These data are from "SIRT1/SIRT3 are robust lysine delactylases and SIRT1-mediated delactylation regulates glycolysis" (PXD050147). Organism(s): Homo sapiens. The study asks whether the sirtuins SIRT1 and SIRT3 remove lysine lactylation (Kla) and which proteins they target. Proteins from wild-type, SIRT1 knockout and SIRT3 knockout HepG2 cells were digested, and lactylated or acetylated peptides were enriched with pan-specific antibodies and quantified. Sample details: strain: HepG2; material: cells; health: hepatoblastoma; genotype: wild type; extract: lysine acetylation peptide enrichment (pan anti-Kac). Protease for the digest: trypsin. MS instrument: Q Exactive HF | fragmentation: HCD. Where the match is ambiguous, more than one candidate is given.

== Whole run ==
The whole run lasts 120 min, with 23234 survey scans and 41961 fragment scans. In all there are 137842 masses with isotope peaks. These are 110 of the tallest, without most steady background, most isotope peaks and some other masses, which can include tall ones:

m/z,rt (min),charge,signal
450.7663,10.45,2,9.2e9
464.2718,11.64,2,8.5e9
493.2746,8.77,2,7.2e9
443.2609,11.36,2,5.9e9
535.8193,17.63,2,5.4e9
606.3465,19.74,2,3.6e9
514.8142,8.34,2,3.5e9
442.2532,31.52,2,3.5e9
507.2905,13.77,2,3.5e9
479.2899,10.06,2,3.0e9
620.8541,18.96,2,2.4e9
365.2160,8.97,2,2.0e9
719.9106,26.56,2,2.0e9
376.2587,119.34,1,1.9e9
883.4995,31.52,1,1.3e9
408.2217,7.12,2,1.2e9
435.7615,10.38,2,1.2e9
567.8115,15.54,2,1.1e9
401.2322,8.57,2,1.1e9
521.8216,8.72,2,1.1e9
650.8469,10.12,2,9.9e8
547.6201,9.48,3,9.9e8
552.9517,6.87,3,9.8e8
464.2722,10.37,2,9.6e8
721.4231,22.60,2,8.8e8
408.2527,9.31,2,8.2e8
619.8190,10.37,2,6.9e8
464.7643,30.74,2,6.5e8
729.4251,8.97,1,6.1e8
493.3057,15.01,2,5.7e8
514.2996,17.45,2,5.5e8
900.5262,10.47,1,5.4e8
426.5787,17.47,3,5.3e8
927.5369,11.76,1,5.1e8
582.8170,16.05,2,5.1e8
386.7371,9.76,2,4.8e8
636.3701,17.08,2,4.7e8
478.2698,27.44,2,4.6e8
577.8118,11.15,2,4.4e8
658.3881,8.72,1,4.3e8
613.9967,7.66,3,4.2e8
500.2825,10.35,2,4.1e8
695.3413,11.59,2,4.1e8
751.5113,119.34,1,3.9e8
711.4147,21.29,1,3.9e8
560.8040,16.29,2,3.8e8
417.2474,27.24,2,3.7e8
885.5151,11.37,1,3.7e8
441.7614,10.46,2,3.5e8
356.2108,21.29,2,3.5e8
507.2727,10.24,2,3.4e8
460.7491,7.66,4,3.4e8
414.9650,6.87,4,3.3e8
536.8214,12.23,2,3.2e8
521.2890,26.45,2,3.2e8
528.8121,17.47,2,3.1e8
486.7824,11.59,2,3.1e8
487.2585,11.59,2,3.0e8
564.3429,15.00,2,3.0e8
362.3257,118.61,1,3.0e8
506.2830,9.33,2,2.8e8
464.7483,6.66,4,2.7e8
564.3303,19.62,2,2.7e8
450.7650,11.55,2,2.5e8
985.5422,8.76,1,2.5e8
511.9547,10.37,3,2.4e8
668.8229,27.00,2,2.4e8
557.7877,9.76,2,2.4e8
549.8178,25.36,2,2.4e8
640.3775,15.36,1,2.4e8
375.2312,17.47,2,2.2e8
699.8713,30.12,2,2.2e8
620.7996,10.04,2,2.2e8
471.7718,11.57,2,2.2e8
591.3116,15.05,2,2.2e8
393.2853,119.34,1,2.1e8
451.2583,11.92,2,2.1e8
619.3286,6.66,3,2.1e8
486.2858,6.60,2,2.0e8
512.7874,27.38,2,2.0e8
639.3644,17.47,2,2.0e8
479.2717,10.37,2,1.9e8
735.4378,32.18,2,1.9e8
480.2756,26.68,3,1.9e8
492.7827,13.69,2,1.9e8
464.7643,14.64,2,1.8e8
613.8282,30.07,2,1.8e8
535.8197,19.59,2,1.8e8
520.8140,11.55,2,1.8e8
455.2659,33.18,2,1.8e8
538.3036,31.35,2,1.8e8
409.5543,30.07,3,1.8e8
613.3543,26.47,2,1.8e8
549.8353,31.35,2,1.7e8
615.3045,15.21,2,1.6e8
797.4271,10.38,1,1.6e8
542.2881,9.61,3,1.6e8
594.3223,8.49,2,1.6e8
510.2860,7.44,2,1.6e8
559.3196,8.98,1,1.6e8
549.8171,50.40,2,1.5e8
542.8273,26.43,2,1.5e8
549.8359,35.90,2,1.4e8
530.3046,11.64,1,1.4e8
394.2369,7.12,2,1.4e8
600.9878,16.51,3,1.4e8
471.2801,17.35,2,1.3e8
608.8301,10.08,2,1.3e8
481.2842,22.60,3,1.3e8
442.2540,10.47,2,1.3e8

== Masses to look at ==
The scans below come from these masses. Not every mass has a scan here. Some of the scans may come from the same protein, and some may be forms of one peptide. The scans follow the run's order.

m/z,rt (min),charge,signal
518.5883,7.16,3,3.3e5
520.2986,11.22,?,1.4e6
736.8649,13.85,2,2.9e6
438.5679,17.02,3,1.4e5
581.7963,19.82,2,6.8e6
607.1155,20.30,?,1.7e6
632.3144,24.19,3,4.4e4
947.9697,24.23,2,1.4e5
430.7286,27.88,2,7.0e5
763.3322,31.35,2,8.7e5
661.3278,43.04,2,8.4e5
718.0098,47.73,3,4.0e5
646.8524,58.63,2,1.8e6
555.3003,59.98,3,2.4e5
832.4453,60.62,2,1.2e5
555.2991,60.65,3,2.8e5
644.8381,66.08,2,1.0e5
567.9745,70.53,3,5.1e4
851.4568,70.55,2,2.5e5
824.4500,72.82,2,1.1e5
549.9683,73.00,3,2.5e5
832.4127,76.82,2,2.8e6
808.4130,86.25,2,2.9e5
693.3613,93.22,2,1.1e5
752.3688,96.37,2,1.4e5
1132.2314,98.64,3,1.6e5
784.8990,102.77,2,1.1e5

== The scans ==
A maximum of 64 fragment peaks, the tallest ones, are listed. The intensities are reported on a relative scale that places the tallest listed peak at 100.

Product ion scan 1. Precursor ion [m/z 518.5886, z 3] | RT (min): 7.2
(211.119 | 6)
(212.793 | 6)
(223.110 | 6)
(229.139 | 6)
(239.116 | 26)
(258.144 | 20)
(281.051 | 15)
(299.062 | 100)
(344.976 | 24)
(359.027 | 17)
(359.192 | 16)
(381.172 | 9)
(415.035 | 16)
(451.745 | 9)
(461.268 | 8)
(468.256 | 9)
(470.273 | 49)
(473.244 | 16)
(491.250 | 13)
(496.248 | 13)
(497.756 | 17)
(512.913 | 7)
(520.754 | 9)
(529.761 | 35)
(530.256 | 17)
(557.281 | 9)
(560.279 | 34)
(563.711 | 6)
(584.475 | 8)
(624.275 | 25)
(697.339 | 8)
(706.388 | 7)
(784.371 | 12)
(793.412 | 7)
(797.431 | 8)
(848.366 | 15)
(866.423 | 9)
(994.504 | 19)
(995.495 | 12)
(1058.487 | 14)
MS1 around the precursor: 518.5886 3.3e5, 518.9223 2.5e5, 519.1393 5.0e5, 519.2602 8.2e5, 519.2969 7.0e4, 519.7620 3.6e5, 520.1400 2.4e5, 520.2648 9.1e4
Explained peaks: 258.14 -> b2, 359.19 -> b3, 381.17 -> y6++, 468.26 -> a4, 473.24 -> y4-CH4SO, 496.25 -> b4, 497.76 -> y9-CH4SO++, 512.91 -> precursor-NH3+++, 520.75 -> y9-H2O++, 529.76 -> y9++, 560.28 -> y5-CH4SO, 624.28 -> y5, 697.34 -> y6-CH4SO, 706.39 -> b6, 784.37 -> y7-CH4SO, 793.41 -> b7, 848.37 -> y7, 994.50 -> y9-CH4SO, 1058.49 -> y9
Proposed peptide: SK(ac)THPLSHSSM(ox)QR
Est. probability: 80%
Alternatives: something unlisted (20%)
Source protein: Protein Jade-3 (JADE3, Q92613), if the peptide is right

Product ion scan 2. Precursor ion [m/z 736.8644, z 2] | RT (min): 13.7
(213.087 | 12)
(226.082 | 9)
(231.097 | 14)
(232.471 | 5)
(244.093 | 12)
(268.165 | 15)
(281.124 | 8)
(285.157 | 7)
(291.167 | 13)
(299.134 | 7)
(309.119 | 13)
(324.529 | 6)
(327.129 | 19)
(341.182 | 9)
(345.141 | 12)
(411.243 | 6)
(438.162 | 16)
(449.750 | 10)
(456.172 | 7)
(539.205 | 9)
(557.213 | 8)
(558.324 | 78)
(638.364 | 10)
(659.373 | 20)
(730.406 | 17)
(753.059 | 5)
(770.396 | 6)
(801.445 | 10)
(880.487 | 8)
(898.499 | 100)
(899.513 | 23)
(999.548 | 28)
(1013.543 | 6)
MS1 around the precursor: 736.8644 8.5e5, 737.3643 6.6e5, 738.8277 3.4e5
Explained peaks: 213.09 -> internal TE-H2O, 226.08 -> b2-H2O, 231.10 -> internal TE, 244.09 -> b2, 268.17 -> internal PK(ac), 291.17 -> y3, 327.13 -> b3-H2O, 341.18 -> internal TPAA, 345.14 -> b3, 449.75 -> y9++, 456.17 -> b4-H2O, 558.32 -> y5, 659.37 -> y6, 730.41 -> y7, 801.45 -> y8, 880.49 -> y9-H2O, 898.50 -> y9, 999.55 -> y10
Proposed peptide: ENTETPAATPK(ac)SGK
Est. probability: 99%
Source protein: Peregrin (BRPF1, P55201)

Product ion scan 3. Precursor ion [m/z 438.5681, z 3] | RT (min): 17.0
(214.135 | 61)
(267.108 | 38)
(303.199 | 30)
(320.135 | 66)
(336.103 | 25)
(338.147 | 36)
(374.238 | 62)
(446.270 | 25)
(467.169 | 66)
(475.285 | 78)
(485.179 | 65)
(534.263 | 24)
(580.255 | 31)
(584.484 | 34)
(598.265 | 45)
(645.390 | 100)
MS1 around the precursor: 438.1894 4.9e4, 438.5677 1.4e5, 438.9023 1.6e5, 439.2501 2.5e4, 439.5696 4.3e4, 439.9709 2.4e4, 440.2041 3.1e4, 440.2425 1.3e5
Explained peaks: 267.11 -> b2, 303.20 -> y3, 320.14 -> b3-H2O, 338.15 -> b3, 374.24 -> y4, 467.17 -> b4-H2O, 475.29 -> y5, 485.18 -> b4, 534.26 -> b5-CH4SO, 580.26 -> b5-H2O, 598.27 -> b5, 645.39 -> y6
Proposed peptide: EHAM(ox)LAK(ac)TAGVK
Est. probability: 99%
Source protein: Eukaryotic peptide chain release factor GTP-binding subunit ERF3A (GSPT1, P15170) (or a close relative)

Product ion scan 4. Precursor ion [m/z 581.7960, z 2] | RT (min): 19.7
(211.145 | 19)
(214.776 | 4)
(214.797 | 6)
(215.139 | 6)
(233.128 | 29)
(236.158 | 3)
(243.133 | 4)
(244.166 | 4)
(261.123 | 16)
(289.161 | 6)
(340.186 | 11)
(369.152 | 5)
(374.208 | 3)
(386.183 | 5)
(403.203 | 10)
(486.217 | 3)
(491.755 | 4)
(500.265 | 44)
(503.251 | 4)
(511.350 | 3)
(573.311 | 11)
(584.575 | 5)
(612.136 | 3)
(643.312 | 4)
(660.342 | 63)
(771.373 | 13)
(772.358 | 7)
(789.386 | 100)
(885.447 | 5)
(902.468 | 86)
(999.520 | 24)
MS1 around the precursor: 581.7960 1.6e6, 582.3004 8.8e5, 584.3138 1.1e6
Explained peaks: 211.15 -> internal PL, 215.14 -> internal LE-CO, 233.13 -> a2, 243.13 -> internal LE, 261.12 -> b2, 289.16 -> y2, 340.19 -> internal PLE, 374.21 -> b3, 403.20 -> y3, 491.76 -> y8-NH3++, 500.27 -> y8++, 503.25 -> b4, 573.31 -> y4, 643.31 -> y5-NH3, 660.34 -> y5, 771.37 -> y6-H2O, 772.36 -> y6-NH3, 789.39 -> y6, 885.45 -> y7-NH3, 902.47 -> y7, 999.52 -> y8
Proposed peptide: YPLESK(ac)NNR
Est. probability: 99%
Source protein: Protein Jade-3 (JADE3, Q92613)

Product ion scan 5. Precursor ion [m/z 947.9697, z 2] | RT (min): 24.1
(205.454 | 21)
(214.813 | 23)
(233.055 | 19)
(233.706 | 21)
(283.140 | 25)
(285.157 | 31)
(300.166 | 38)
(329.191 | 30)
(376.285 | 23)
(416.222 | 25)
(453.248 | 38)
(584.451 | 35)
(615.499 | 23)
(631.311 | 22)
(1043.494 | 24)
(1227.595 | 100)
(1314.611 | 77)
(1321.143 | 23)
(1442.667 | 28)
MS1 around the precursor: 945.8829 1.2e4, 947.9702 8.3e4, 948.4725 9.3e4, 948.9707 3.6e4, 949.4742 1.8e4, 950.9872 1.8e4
Explained peaks: 283.14 -> b3, 329.19 -> y3, 416.22 -> y4, 453.25 -> b4, 631.31 -> y6, 1043.49 -> y10, 1227.60 -> y12, 1314.61 -> y13, 1442.67 -> y14
Proposed peptide: PANK(ac)QSPSPSEVSQSPGR
Est. probability: 90%
Source protein: Peregrin (BRPF1, P55201)

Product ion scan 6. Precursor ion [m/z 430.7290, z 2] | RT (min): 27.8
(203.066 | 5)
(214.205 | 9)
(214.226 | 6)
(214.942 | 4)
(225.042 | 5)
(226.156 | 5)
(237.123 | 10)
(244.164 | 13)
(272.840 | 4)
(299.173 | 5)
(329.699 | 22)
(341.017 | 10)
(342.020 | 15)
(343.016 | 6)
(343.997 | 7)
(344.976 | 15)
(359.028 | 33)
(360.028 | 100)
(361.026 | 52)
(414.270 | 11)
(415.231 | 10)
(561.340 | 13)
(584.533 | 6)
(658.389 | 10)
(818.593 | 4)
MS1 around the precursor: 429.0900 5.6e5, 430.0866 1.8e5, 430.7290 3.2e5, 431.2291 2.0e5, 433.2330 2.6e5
Explained peaks: 203.07 -> b2, 226.16 -> y2-H2O, 244.16 -> y2, 329.70 -> y5++, 414.27 -> y3, 561.34 -> y4, 658.39 -> y5
Proposed peptide: DSPFK(ac)PK
Est. probability: 99%
Source protein: Retinoblastoma-binding protein 5 (RBBP5, Q15291)

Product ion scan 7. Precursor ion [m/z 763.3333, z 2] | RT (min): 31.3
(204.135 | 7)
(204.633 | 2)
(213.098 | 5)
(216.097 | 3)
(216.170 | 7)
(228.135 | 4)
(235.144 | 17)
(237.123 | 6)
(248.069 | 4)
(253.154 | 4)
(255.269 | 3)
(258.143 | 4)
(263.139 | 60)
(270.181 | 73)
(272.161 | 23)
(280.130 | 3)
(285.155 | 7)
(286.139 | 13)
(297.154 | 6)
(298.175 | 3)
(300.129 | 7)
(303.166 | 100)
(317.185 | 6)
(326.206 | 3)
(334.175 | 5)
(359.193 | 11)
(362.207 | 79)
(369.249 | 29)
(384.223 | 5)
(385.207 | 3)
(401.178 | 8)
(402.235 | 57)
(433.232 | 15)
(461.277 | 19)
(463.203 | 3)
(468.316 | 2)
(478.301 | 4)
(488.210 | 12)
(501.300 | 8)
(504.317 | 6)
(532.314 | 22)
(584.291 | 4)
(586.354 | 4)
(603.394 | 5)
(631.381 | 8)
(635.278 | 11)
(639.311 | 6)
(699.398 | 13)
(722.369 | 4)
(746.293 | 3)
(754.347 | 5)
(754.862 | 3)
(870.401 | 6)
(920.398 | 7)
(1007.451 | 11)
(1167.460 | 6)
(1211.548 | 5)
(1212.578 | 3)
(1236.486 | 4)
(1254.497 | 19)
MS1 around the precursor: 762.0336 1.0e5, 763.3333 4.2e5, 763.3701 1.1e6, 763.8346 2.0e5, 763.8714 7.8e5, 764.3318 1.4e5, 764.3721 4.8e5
Explained peaks: 213.10 -> y2, 272.16 -> b2, 300.13 -> y3, 359.19 -> b3, 401.18 -> y4, 488.21 -> y5, 635.28 -> y6, 920.40 -> y9, 1007.45 -> y10, 1167.46 -> y11, 1236.49 -> y12-H2O, 1254.50 -> y12
Proposed peptide: TK(ac)SC(cam)SGVEFSTSGH
Est. probability: 99%
Source protein: Non-selective voltage-gated ion channel VDAC3 (VDAC3, Q9Y277)

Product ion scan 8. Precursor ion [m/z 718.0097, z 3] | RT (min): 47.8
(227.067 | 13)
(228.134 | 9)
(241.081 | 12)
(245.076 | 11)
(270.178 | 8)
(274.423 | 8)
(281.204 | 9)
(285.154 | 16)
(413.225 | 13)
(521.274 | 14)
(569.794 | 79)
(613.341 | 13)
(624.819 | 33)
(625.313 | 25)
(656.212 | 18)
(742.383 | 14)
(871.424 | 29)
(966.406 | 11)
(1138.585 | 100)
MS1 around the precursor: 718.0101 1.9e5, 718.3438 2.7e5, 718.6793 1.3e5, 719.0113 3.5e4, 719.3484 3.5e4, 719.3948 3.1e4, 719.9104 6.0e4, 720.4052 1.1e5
Explained peaks: 227.07 -> b2-H2O, 228.13 -> internal VQ, 245.08 -> b2, 270.18 -> internal GLV, 285.15 -> internal NGL, 413.23 -> y3, 521.27 -> y8++, 569.79 -> y9++, 613.34 -> y5, 624.82 -> y10-H2O++, 625.31 -> y10-NH3++, 656.21 -> b6-H2O, 742.38 -> y6, 871.42 -> y7, 1138.59 -> y9
Proposed peptide: EDEENGLVQPK(ac)EESIHTR
Est. probability: 90%
Source protein: Protein Jade-3 (JADE3, Q92613)

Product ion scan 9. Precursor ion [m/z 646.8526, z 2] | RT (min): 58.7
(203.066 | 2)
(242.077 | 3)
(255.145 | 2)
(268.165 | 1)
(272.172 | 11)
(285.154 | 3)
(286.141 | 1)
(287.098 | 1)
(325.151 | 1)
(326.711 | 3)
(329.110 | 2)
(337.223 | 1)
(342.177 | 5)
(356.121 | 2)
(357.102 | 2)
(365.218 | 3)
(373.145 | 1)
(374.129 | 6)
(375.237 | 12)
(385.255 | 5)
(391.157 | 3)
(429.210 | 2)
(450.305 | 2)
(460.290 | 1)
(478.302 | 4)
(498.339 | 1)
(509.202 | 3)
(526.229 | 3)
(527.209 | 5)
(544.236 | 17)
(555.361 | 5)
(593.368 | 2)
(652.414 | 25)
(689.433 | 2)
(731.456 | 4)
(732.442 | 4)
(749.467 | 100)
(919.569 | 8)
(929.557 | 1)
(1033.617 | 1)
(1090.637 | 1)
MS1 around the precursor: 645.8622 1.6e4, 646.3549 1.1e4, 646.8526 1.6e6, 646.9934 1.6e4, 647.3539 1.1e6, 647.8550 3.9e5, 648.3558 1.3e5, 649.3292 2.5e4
Explained peaks: 203.07 -> b2, 242.08 -> b3-H2O, 255.15 -> y2-NH3, 268.17 -> internal K(ac)P, 272.17 -> y2, 285.15 -> internal NK(ac), 326.71 -> y6++, 342.18 -> internal GNK(ac), 356.12 -> b4-H2O, 357.10 -> b4-NH3, 365.22 -> internal K(ac)PP, 374.13 -> b4, 375.24 -> y7++, 385.26 -> y3, 429.21 -> internal SGNK(ac), 460.29 -> y8++, 478.30 -> internal PPGLL, 498.34 -> y4, 526.23 -> b5-H2O, 527.21 -> b5-NH3, 544.24 -> b5, 555.36 -> y5, 652.41 -> y6, 732.44 -> y7-NH3, 749.47 -> y7, 919.57 -> y8, 1033.62 -> y9, 1090.64 -> y10
Proposed peptide: DSGNK(ac)PPGLLPR
Est. probability: 99%
Source protein: Glutathione S-transferase kappa 1 (GSTK1, Q9Y2Q3)

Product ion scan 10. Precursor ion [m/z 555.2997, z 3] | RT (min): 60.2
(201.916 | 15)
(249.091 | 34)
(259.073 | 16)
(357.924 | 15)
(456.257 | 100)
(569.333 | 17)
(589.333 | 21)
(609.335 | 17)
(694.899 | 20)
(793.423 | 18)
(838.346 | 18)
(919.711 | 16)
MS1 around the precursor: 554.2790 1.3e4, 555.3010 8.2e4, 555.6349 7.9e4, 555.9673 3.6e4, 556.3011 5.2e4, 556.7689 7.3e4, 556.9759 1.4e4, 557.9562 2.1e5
Explained peaks: 249.09 -> a2, 259.07 -> b2-H2O, 456.26 -> y4, 569.33 -> y5, 589.33 -> y10++, 793.42 -> y7
Proposed peptide: M(ox)EPITK(ac)ISHIPPSR
Est. probability: 90%
Source protein: Protein Jade-3 (JADE3, Q92613)

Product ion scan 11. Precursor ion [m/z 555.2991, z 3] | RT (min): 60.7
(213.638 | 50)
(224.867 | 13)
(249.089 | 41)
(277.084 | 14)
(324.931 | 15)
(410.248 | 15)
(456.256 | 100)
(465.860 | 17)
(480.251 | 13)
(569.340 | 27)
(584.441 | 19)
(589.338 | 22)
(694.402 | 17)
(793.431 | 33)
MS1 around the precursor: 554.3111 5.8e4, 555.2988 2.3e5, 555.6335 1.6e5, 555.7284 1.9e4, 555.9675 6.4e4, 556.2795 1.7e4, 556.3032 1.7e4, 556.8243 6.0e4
Same precursor as scan 10. Shared peaks include scan 10's y4, y5, y7 and y10++.
Explained peaks: 249.09 -> a2, 277.08 -> b2, 456.26 -> y4, 569.34 -> y5, 589.34 -> y10++, 694.40 -> y12++, 793.43 -> y7
Proposed peptide: M(ox)EPITK(ac)ISHIPPSR
Est. probability: 90%
Source protein: Protein Jade-3 (JADE3, Q92613)

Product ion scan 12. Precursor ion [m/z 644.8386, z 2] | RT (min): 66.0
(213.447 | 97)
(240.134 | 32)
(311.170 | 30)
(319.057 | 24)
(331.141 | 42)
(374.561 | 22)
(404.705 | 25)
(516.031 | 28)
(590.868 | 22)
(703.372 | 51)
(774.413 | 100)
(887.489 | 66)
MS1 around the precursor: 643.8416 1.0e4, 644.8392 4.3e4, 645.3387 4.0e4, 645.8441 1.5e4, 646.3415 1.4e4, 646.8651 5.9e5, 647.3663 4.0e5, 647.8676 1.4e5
Explained peaks: 331.14 -> b3, 703.37 -> y6, 774.41 -> y7, 887.49 -> y8
Proposed peptide: GLC(cam)AIAQAESLR
Est. probability: 90%
Source protein: Small ribosomal subunit protein uS3 (RPS3, P23396)

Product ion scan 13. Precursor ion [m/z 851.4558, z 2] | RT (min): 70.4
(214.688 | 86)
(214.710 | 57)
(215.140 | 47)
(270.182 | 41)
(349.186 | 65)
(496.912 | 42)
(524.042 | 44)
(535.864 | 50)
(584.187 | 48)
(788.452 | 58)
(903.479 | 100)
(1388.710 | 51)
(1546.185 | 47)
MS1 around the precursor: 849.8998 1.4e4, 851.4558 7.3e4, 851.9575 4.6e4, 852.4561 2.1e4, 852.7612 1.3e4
Explained peaks: 215.14 -> b2, 270.18 -> internal K(ac)V, 349.19 -> y3, 788.45 -> y7, 903.48 -> y8, 1388.71 -> y12
Proposed peptide: TIVEEVQDGK(ac)VISSR
Est. probability: 90%
Source protein: Keratin, type I cytoskeletal 17 (KRT17, Q04695) (or a close relative), a common contaminant

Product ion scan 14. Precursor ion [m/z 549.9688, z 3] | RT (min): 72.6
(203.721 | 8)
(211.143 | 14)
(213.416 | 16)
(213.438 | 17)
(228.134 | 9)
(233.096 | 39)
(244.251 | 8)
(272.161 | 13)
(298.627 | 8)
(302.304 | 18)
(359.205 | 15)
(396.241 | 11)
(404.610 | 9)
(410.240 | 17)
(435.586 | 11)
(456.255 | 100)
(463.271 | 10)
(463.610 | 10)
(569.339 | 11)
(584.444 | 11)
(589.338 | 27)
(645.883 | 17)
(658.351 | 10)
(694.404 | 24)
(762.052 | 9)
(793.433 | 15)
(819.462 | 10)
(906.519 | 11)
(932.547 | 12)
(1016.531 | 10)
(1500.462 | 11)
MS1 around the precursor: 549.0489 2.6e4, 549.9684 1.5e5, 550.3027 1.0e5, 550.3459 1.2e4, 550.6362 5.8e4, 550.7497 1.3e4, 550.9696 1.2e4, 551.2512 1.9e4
Relative to scan 11, this peptide measures about 15.99 Da lighter. The peaks in common include that scan's y4, y5, y7, y10++ and y12++.
Explained peaks: 211.14 -> internal PI, 233.10 -> a2, 272.16 -> internal TK(ac), 359.21 -> y3, 456.26 -> y4, 463.27 -> y12+++, 463.61 -> y12+++ iso1, 569.34 -> y5, 589.34 -> y10++, 645.88 -> y11++, 694.40 -> y12++, 793.43 -> y7, 906.52 -> y8
Proposed peptide: MEPITK(ac)ISHIPPSR
Est. probability: 99%
Source protein: Protein Jade-3 (JADE3, Q92613)

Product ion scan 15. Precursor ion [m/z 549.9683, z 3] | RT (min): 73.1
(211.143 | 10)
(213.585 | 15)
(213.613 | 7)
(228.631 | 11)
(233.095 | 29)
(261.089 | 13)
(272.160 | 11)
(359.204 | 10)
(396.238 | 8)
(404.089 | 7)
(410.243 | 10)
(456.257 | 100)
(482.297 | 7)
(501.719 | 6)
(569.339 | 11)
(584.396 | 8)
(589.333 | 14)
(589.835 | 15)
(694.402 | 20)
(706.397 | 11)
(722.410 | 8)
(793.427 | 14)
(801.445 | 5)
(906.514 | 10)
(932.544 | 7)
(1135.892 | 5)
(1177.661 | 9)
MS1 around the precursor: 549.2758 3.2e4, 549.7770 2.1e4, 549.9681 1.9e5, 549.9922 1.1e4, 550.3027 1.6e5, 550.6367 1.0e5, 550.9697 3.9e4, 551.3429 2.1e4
The same precursor as scan 14. Shared peaks include scan 14's y3, y4, y5, y7, y8, y10++ and y12++.
Explained peaks: 211.14 -> internal PI, 228.63 -> y4++, 233.10 -> a2, 261.09 -> b2, 272.16 -> internal TK(ac), 359.20 -> y3, 456.26 -> y4, 482.30 -> internal PITK(ac), 569.34 -> y5, 589.33 -> y10++, 589.84 -> y10++ iso1, 694.40 -> y12++, 706.40 -> y6, 793.43 -> y7, 906.51 -> y8, 1177.66 -> y10
Proposed peptide: MEPITK(ac)ISHIPPSR
Est. probability: 99%
Source protein: Protein Jade-3 (JADE3, Q92613)

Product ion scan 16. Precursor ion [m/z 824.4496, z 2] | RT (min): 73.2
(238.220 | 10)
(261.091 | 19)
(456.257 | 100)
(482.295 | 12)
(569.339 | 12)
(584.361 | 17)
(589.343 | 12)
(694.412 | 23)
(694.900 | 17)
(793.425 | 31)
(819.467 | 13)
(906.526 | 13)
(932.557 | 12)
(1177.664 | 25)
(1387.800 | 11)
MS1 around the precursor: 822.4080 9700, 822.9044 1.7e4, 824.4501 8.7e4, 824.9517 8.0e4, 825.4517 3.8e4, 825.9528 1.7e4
Same neutral mass as scan 14, at another charge. Shared peaks include that scan's y4, y5, y7, y8, y10++ and y12++.
Explained peaks: 261.09 -> b2, 456.26 -> y4, 482.30 -> internal PITK(ac), 569.34 -> y5, 589.34 -> y10++, 694.41 -> y12++, 793.43 -> y7, 906.53 -> y8, 1177.66 -> y10, 1387.80 -> y12
Proposed peptide: MEPITK(ac)ISHIPPSR
Est. probability: 90%
Source protein: Protein Jade-3 (JADE3, Q92613)

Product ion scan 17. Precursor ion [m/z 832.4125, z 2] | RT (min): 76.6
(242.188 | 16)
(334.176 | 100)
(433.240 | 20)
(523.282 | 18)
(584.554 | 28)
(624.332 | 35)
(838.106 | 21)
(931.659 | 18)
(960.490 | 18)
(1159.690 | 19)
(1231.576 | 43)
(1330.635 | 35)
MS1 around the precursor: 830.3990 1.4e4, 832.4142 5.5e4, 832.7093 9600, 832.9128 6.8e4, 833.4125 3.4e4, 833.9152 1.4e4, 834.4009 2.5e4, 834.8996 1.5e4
Explained peaks: 334.18 -> b2, 433.24 -> b3, 523.28 -> y4, 624.33 -> y5, 1231.58 -> y10, 1330.64 -> y11
Proposed peptide: YK(ac)VC(cam)NYGLTFTQK
Est. probability: 75%
Alternatives: (ac)-YKVC(cam)NYGLTFTQK (15%)
The doubt is over which residue is modified.
Source protein: Non-selective voltage-gated ion channel VDAC3 (VDAC3, Q9Y277)

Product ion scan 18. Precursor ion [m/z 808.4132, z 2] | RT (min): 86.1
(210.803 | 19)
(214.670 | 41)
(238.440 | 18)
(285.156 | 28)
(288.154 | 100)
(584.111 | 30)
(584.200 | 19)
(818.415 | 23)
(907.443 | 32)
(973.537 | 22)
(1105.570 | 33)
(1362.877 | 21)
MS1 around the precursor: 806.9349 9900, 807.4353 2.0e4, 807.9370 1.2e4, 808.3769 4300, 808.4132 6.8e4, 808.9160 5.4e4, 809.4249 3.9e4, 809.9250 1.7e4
Explained peaks: 285.16 -> b3, 288.15 -> y3, 907.44 -> b9, 1105.57 -> y11
Proposed peptide: GGK(ac)PEPPAMPQPVPTA
Est. probability: 85%
Alternatives: something unlisted (15%)
Source protein: Small ribosomal subunit protein uS3 (RPS3, P23396)

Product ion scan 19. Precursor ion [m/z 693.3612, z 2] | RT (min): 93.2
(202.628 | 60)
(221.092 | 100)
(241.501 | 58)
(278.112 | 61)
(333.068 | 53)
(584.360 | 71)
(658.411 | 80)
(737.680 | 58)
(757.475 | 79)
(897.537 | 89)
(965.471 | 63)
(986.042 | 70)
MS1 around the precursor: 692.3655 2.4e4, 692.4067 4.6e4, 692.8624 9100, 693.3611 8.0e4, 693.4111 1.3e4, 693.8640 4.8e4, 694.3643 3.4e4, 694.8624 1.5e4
Explained peaks: 221.09 -> b2, 278.11 -> b3, 658.41 -> y5, 757.48 -> y6, 897.54 -> y8-CH4SO
Proposed peptide: GYGFGM(ox)VK(ac)IDLK
Est. probability: 85%
Alternatives: something unlisted (15%)
Source protein: Non-selective voltage-gated ion channel VDAC3 (VDAC3, Q9Y277)

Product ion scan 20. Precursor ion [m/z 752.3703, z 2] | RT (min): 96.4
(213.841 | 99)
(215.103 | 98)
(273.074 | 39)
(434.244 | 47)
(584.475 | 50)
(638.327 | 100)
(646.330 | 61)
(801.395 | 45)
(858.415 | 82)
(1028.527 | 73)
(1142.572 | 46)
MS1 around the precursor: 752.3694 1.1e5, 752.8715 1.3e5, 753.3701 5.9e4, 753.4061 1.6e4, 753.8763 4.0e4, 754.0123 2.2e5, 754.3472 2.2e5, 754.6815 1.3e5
Explained peaks: 215.10 -> b2, 434.24 -> y4, 638.33 -> y6, 646.33 -> b5, 801.40 -> y7, 858.42 -> y8, 1028.53 -> y9, 1142.57 -> y10
Proposed peptide: DVFNK(ac)GYGFGMVK
Est. probability: 99%
Source protein: Non-selective voltage-gated ion channel VDAC3 (VDAC3, Q9Y277)

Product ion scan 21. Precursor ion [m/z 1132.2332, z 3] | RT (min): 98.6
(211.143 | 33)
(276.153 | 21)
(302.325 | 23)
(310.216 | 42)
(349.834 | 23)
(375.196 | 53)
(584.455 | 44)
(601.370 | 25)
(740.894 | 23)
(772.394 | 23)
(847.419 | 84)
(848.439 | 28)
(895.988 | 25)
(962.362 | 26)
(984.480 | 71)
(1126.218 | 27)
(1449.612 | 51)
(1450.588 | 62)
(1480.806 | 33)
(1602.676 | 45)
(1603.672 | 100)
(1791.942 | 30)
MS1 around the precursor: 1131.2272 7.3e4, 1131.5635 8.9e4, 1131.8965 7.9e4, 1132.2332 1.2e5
Explained peaks: 375.20 -> y4, 740.89 -> y15++, 772.39 -> y8-H2O, 847.42 -> y9, 962.36 -> b8, 984.48 -> y10, 1126.22 -> precursor-NH3+++
Proposed peptide: TPSSEC(cam)YHGQSLGK(lac)PLVLQAALHGQSSIGNGK via the M+1 peak
Est. probability: 35%
Alternatives: something unlisted (65%)
Source protein: Protein Jade-3 (JADE3, Q92613), if the peptide is right

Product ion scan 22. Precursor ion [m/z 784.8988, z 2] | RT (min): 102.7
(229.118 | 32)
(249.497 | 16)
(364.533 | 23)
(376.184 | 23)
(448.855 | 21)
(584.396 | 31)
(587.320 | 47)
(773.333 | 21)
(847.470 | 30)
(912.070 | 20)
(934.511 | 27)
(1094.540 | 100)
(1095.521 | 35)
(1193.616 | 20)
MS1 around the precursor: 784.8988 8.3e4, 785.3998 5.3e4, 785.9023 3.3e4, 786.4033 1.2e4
Explained peaks: 229.12 -> b2, 376.18 -> b3, 587.32 -> y4, 847.47 -> y6, 934.51 -> y7, 1094.54 -> y8, 1193.62 -> y9
Proposed peptide: LDFVC(cam)SFLQK(ac)NR
Est. probability: 99%
Source protein: Nuclear mitotic apparatus protein 1 (NUMA1, Q14980)

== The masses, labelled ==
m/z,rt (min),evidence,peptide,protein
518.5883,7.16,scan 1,SK(ac)THPLSHSSM(ox)QR (uncertain),"JADE3, if the peptide is right"
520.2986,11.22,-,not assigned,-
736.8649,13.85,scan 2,ENTETPAATPK(ac)SGK,BRPF1
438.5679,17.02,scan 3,EHAM(ox)LAK(ac)TAGVK,GSPT1 (or a close relative)
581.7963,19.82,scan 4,YPLESK(ac)NNR,JADE3
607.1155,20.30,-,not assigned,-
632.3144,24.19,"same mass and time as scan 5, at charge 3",PANK(ac)QSPSPSEVSQSPGR,BRPF1
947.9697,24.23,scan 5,PANK(ac)QSPSPSEVSQSPGR,BRPF1
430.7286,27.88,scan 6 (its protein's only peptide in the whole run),DSPFK(ac)PK,RBBP5 (rests on one peptide)
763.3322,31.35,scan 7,TK(ac)SC(cam)SGVEFSTSGH,VDAC3
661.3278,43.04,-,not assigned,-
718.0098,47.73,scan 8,EDEENGLVQPK(ac)EESIHTR,JADE3
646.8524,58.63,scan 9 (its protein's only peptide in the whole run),DSGNK(ac)PPGLLPR,GSTK1 (rests on one peptide)
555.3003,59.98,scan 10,M(ox)EPITK(ac)ISHIPPSR,JADE3
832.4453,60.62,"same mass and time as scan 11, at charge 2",M(ox)EPITK(ac)ISHIPPSR,JADE3
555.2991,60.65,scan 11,M(ox)EPITK(ac)ISHIPPSR,JADE3
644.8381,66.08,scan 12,GLC(cam)AIAQAESLR,RPS3
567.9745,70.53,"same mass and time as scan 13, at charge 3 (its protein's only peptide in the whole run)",TIVEEVQDGK(ac)VISSR,"KRT17 (or a close relative), a contaminant (rests on one peptide)"
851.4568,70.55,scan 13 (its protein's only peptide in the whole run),TIVEEVQDGK(ac)VISSR,"KRT17 (or a close relative), a contaminant (rests on one peptide)"
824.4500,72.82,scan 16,MEPITK(ac)ISHIPPSR,JADE3
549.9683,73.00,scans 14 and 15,MEPITK(ac)ISHIPPSR,JADE3
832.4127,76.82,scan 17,YK(ac)VC(cam)NYGLTFTQK (site uncertain),VDAC3
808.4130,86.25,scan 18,GGK(ac)PEPPAMPQPVPTA,RPS3
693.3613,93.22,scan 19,GYGFGM(ox)VK(ac)IDLK,VDAC3
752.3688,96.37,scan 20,DVFNK(ac)GYGFGMVK,VDAC3
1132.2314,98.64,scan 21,TPSSEC(cam)YHGQSLGK(lac)PLVLQAALHGQSSIGNGK via the M+1 peak (only a guess),"JADE3, if the peptide is right"
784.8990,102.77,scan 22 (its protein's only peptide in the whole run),LDFVC(cam)SFLQK(ac)NR,NUMA1 (rests on one peptide)

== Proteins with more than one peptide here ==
- Scans 2 and 5: 2 peptides of Peregrin (BRPF1, P55201). These scans cover residues 70-87 and 137-150 of its 1214 residues.
- Scans 4, 8, 10, 11, 14, 15 and 16: 3 peptides of Protein Jade-3 (JADE3, Q92613). These scans cover residues 294-307, 451-468 and 596-604 of its 823 residues. Scans 1 and 21 may belong here too.
- Scans 7, 17, 19 and 20: 4 peptides of Non-selective voltage-gated ion channel VDAC3 (VDAC3, Q9Y277). These scans cover residues 16-46 and 62-74 of its 283 residues.
- Scans 12 and 18: 2 peptides of Small ribosomal subunit protein uS3 (RPS3, P23396). These scans cover residues 95-106 and 228-243 of its 243 residues.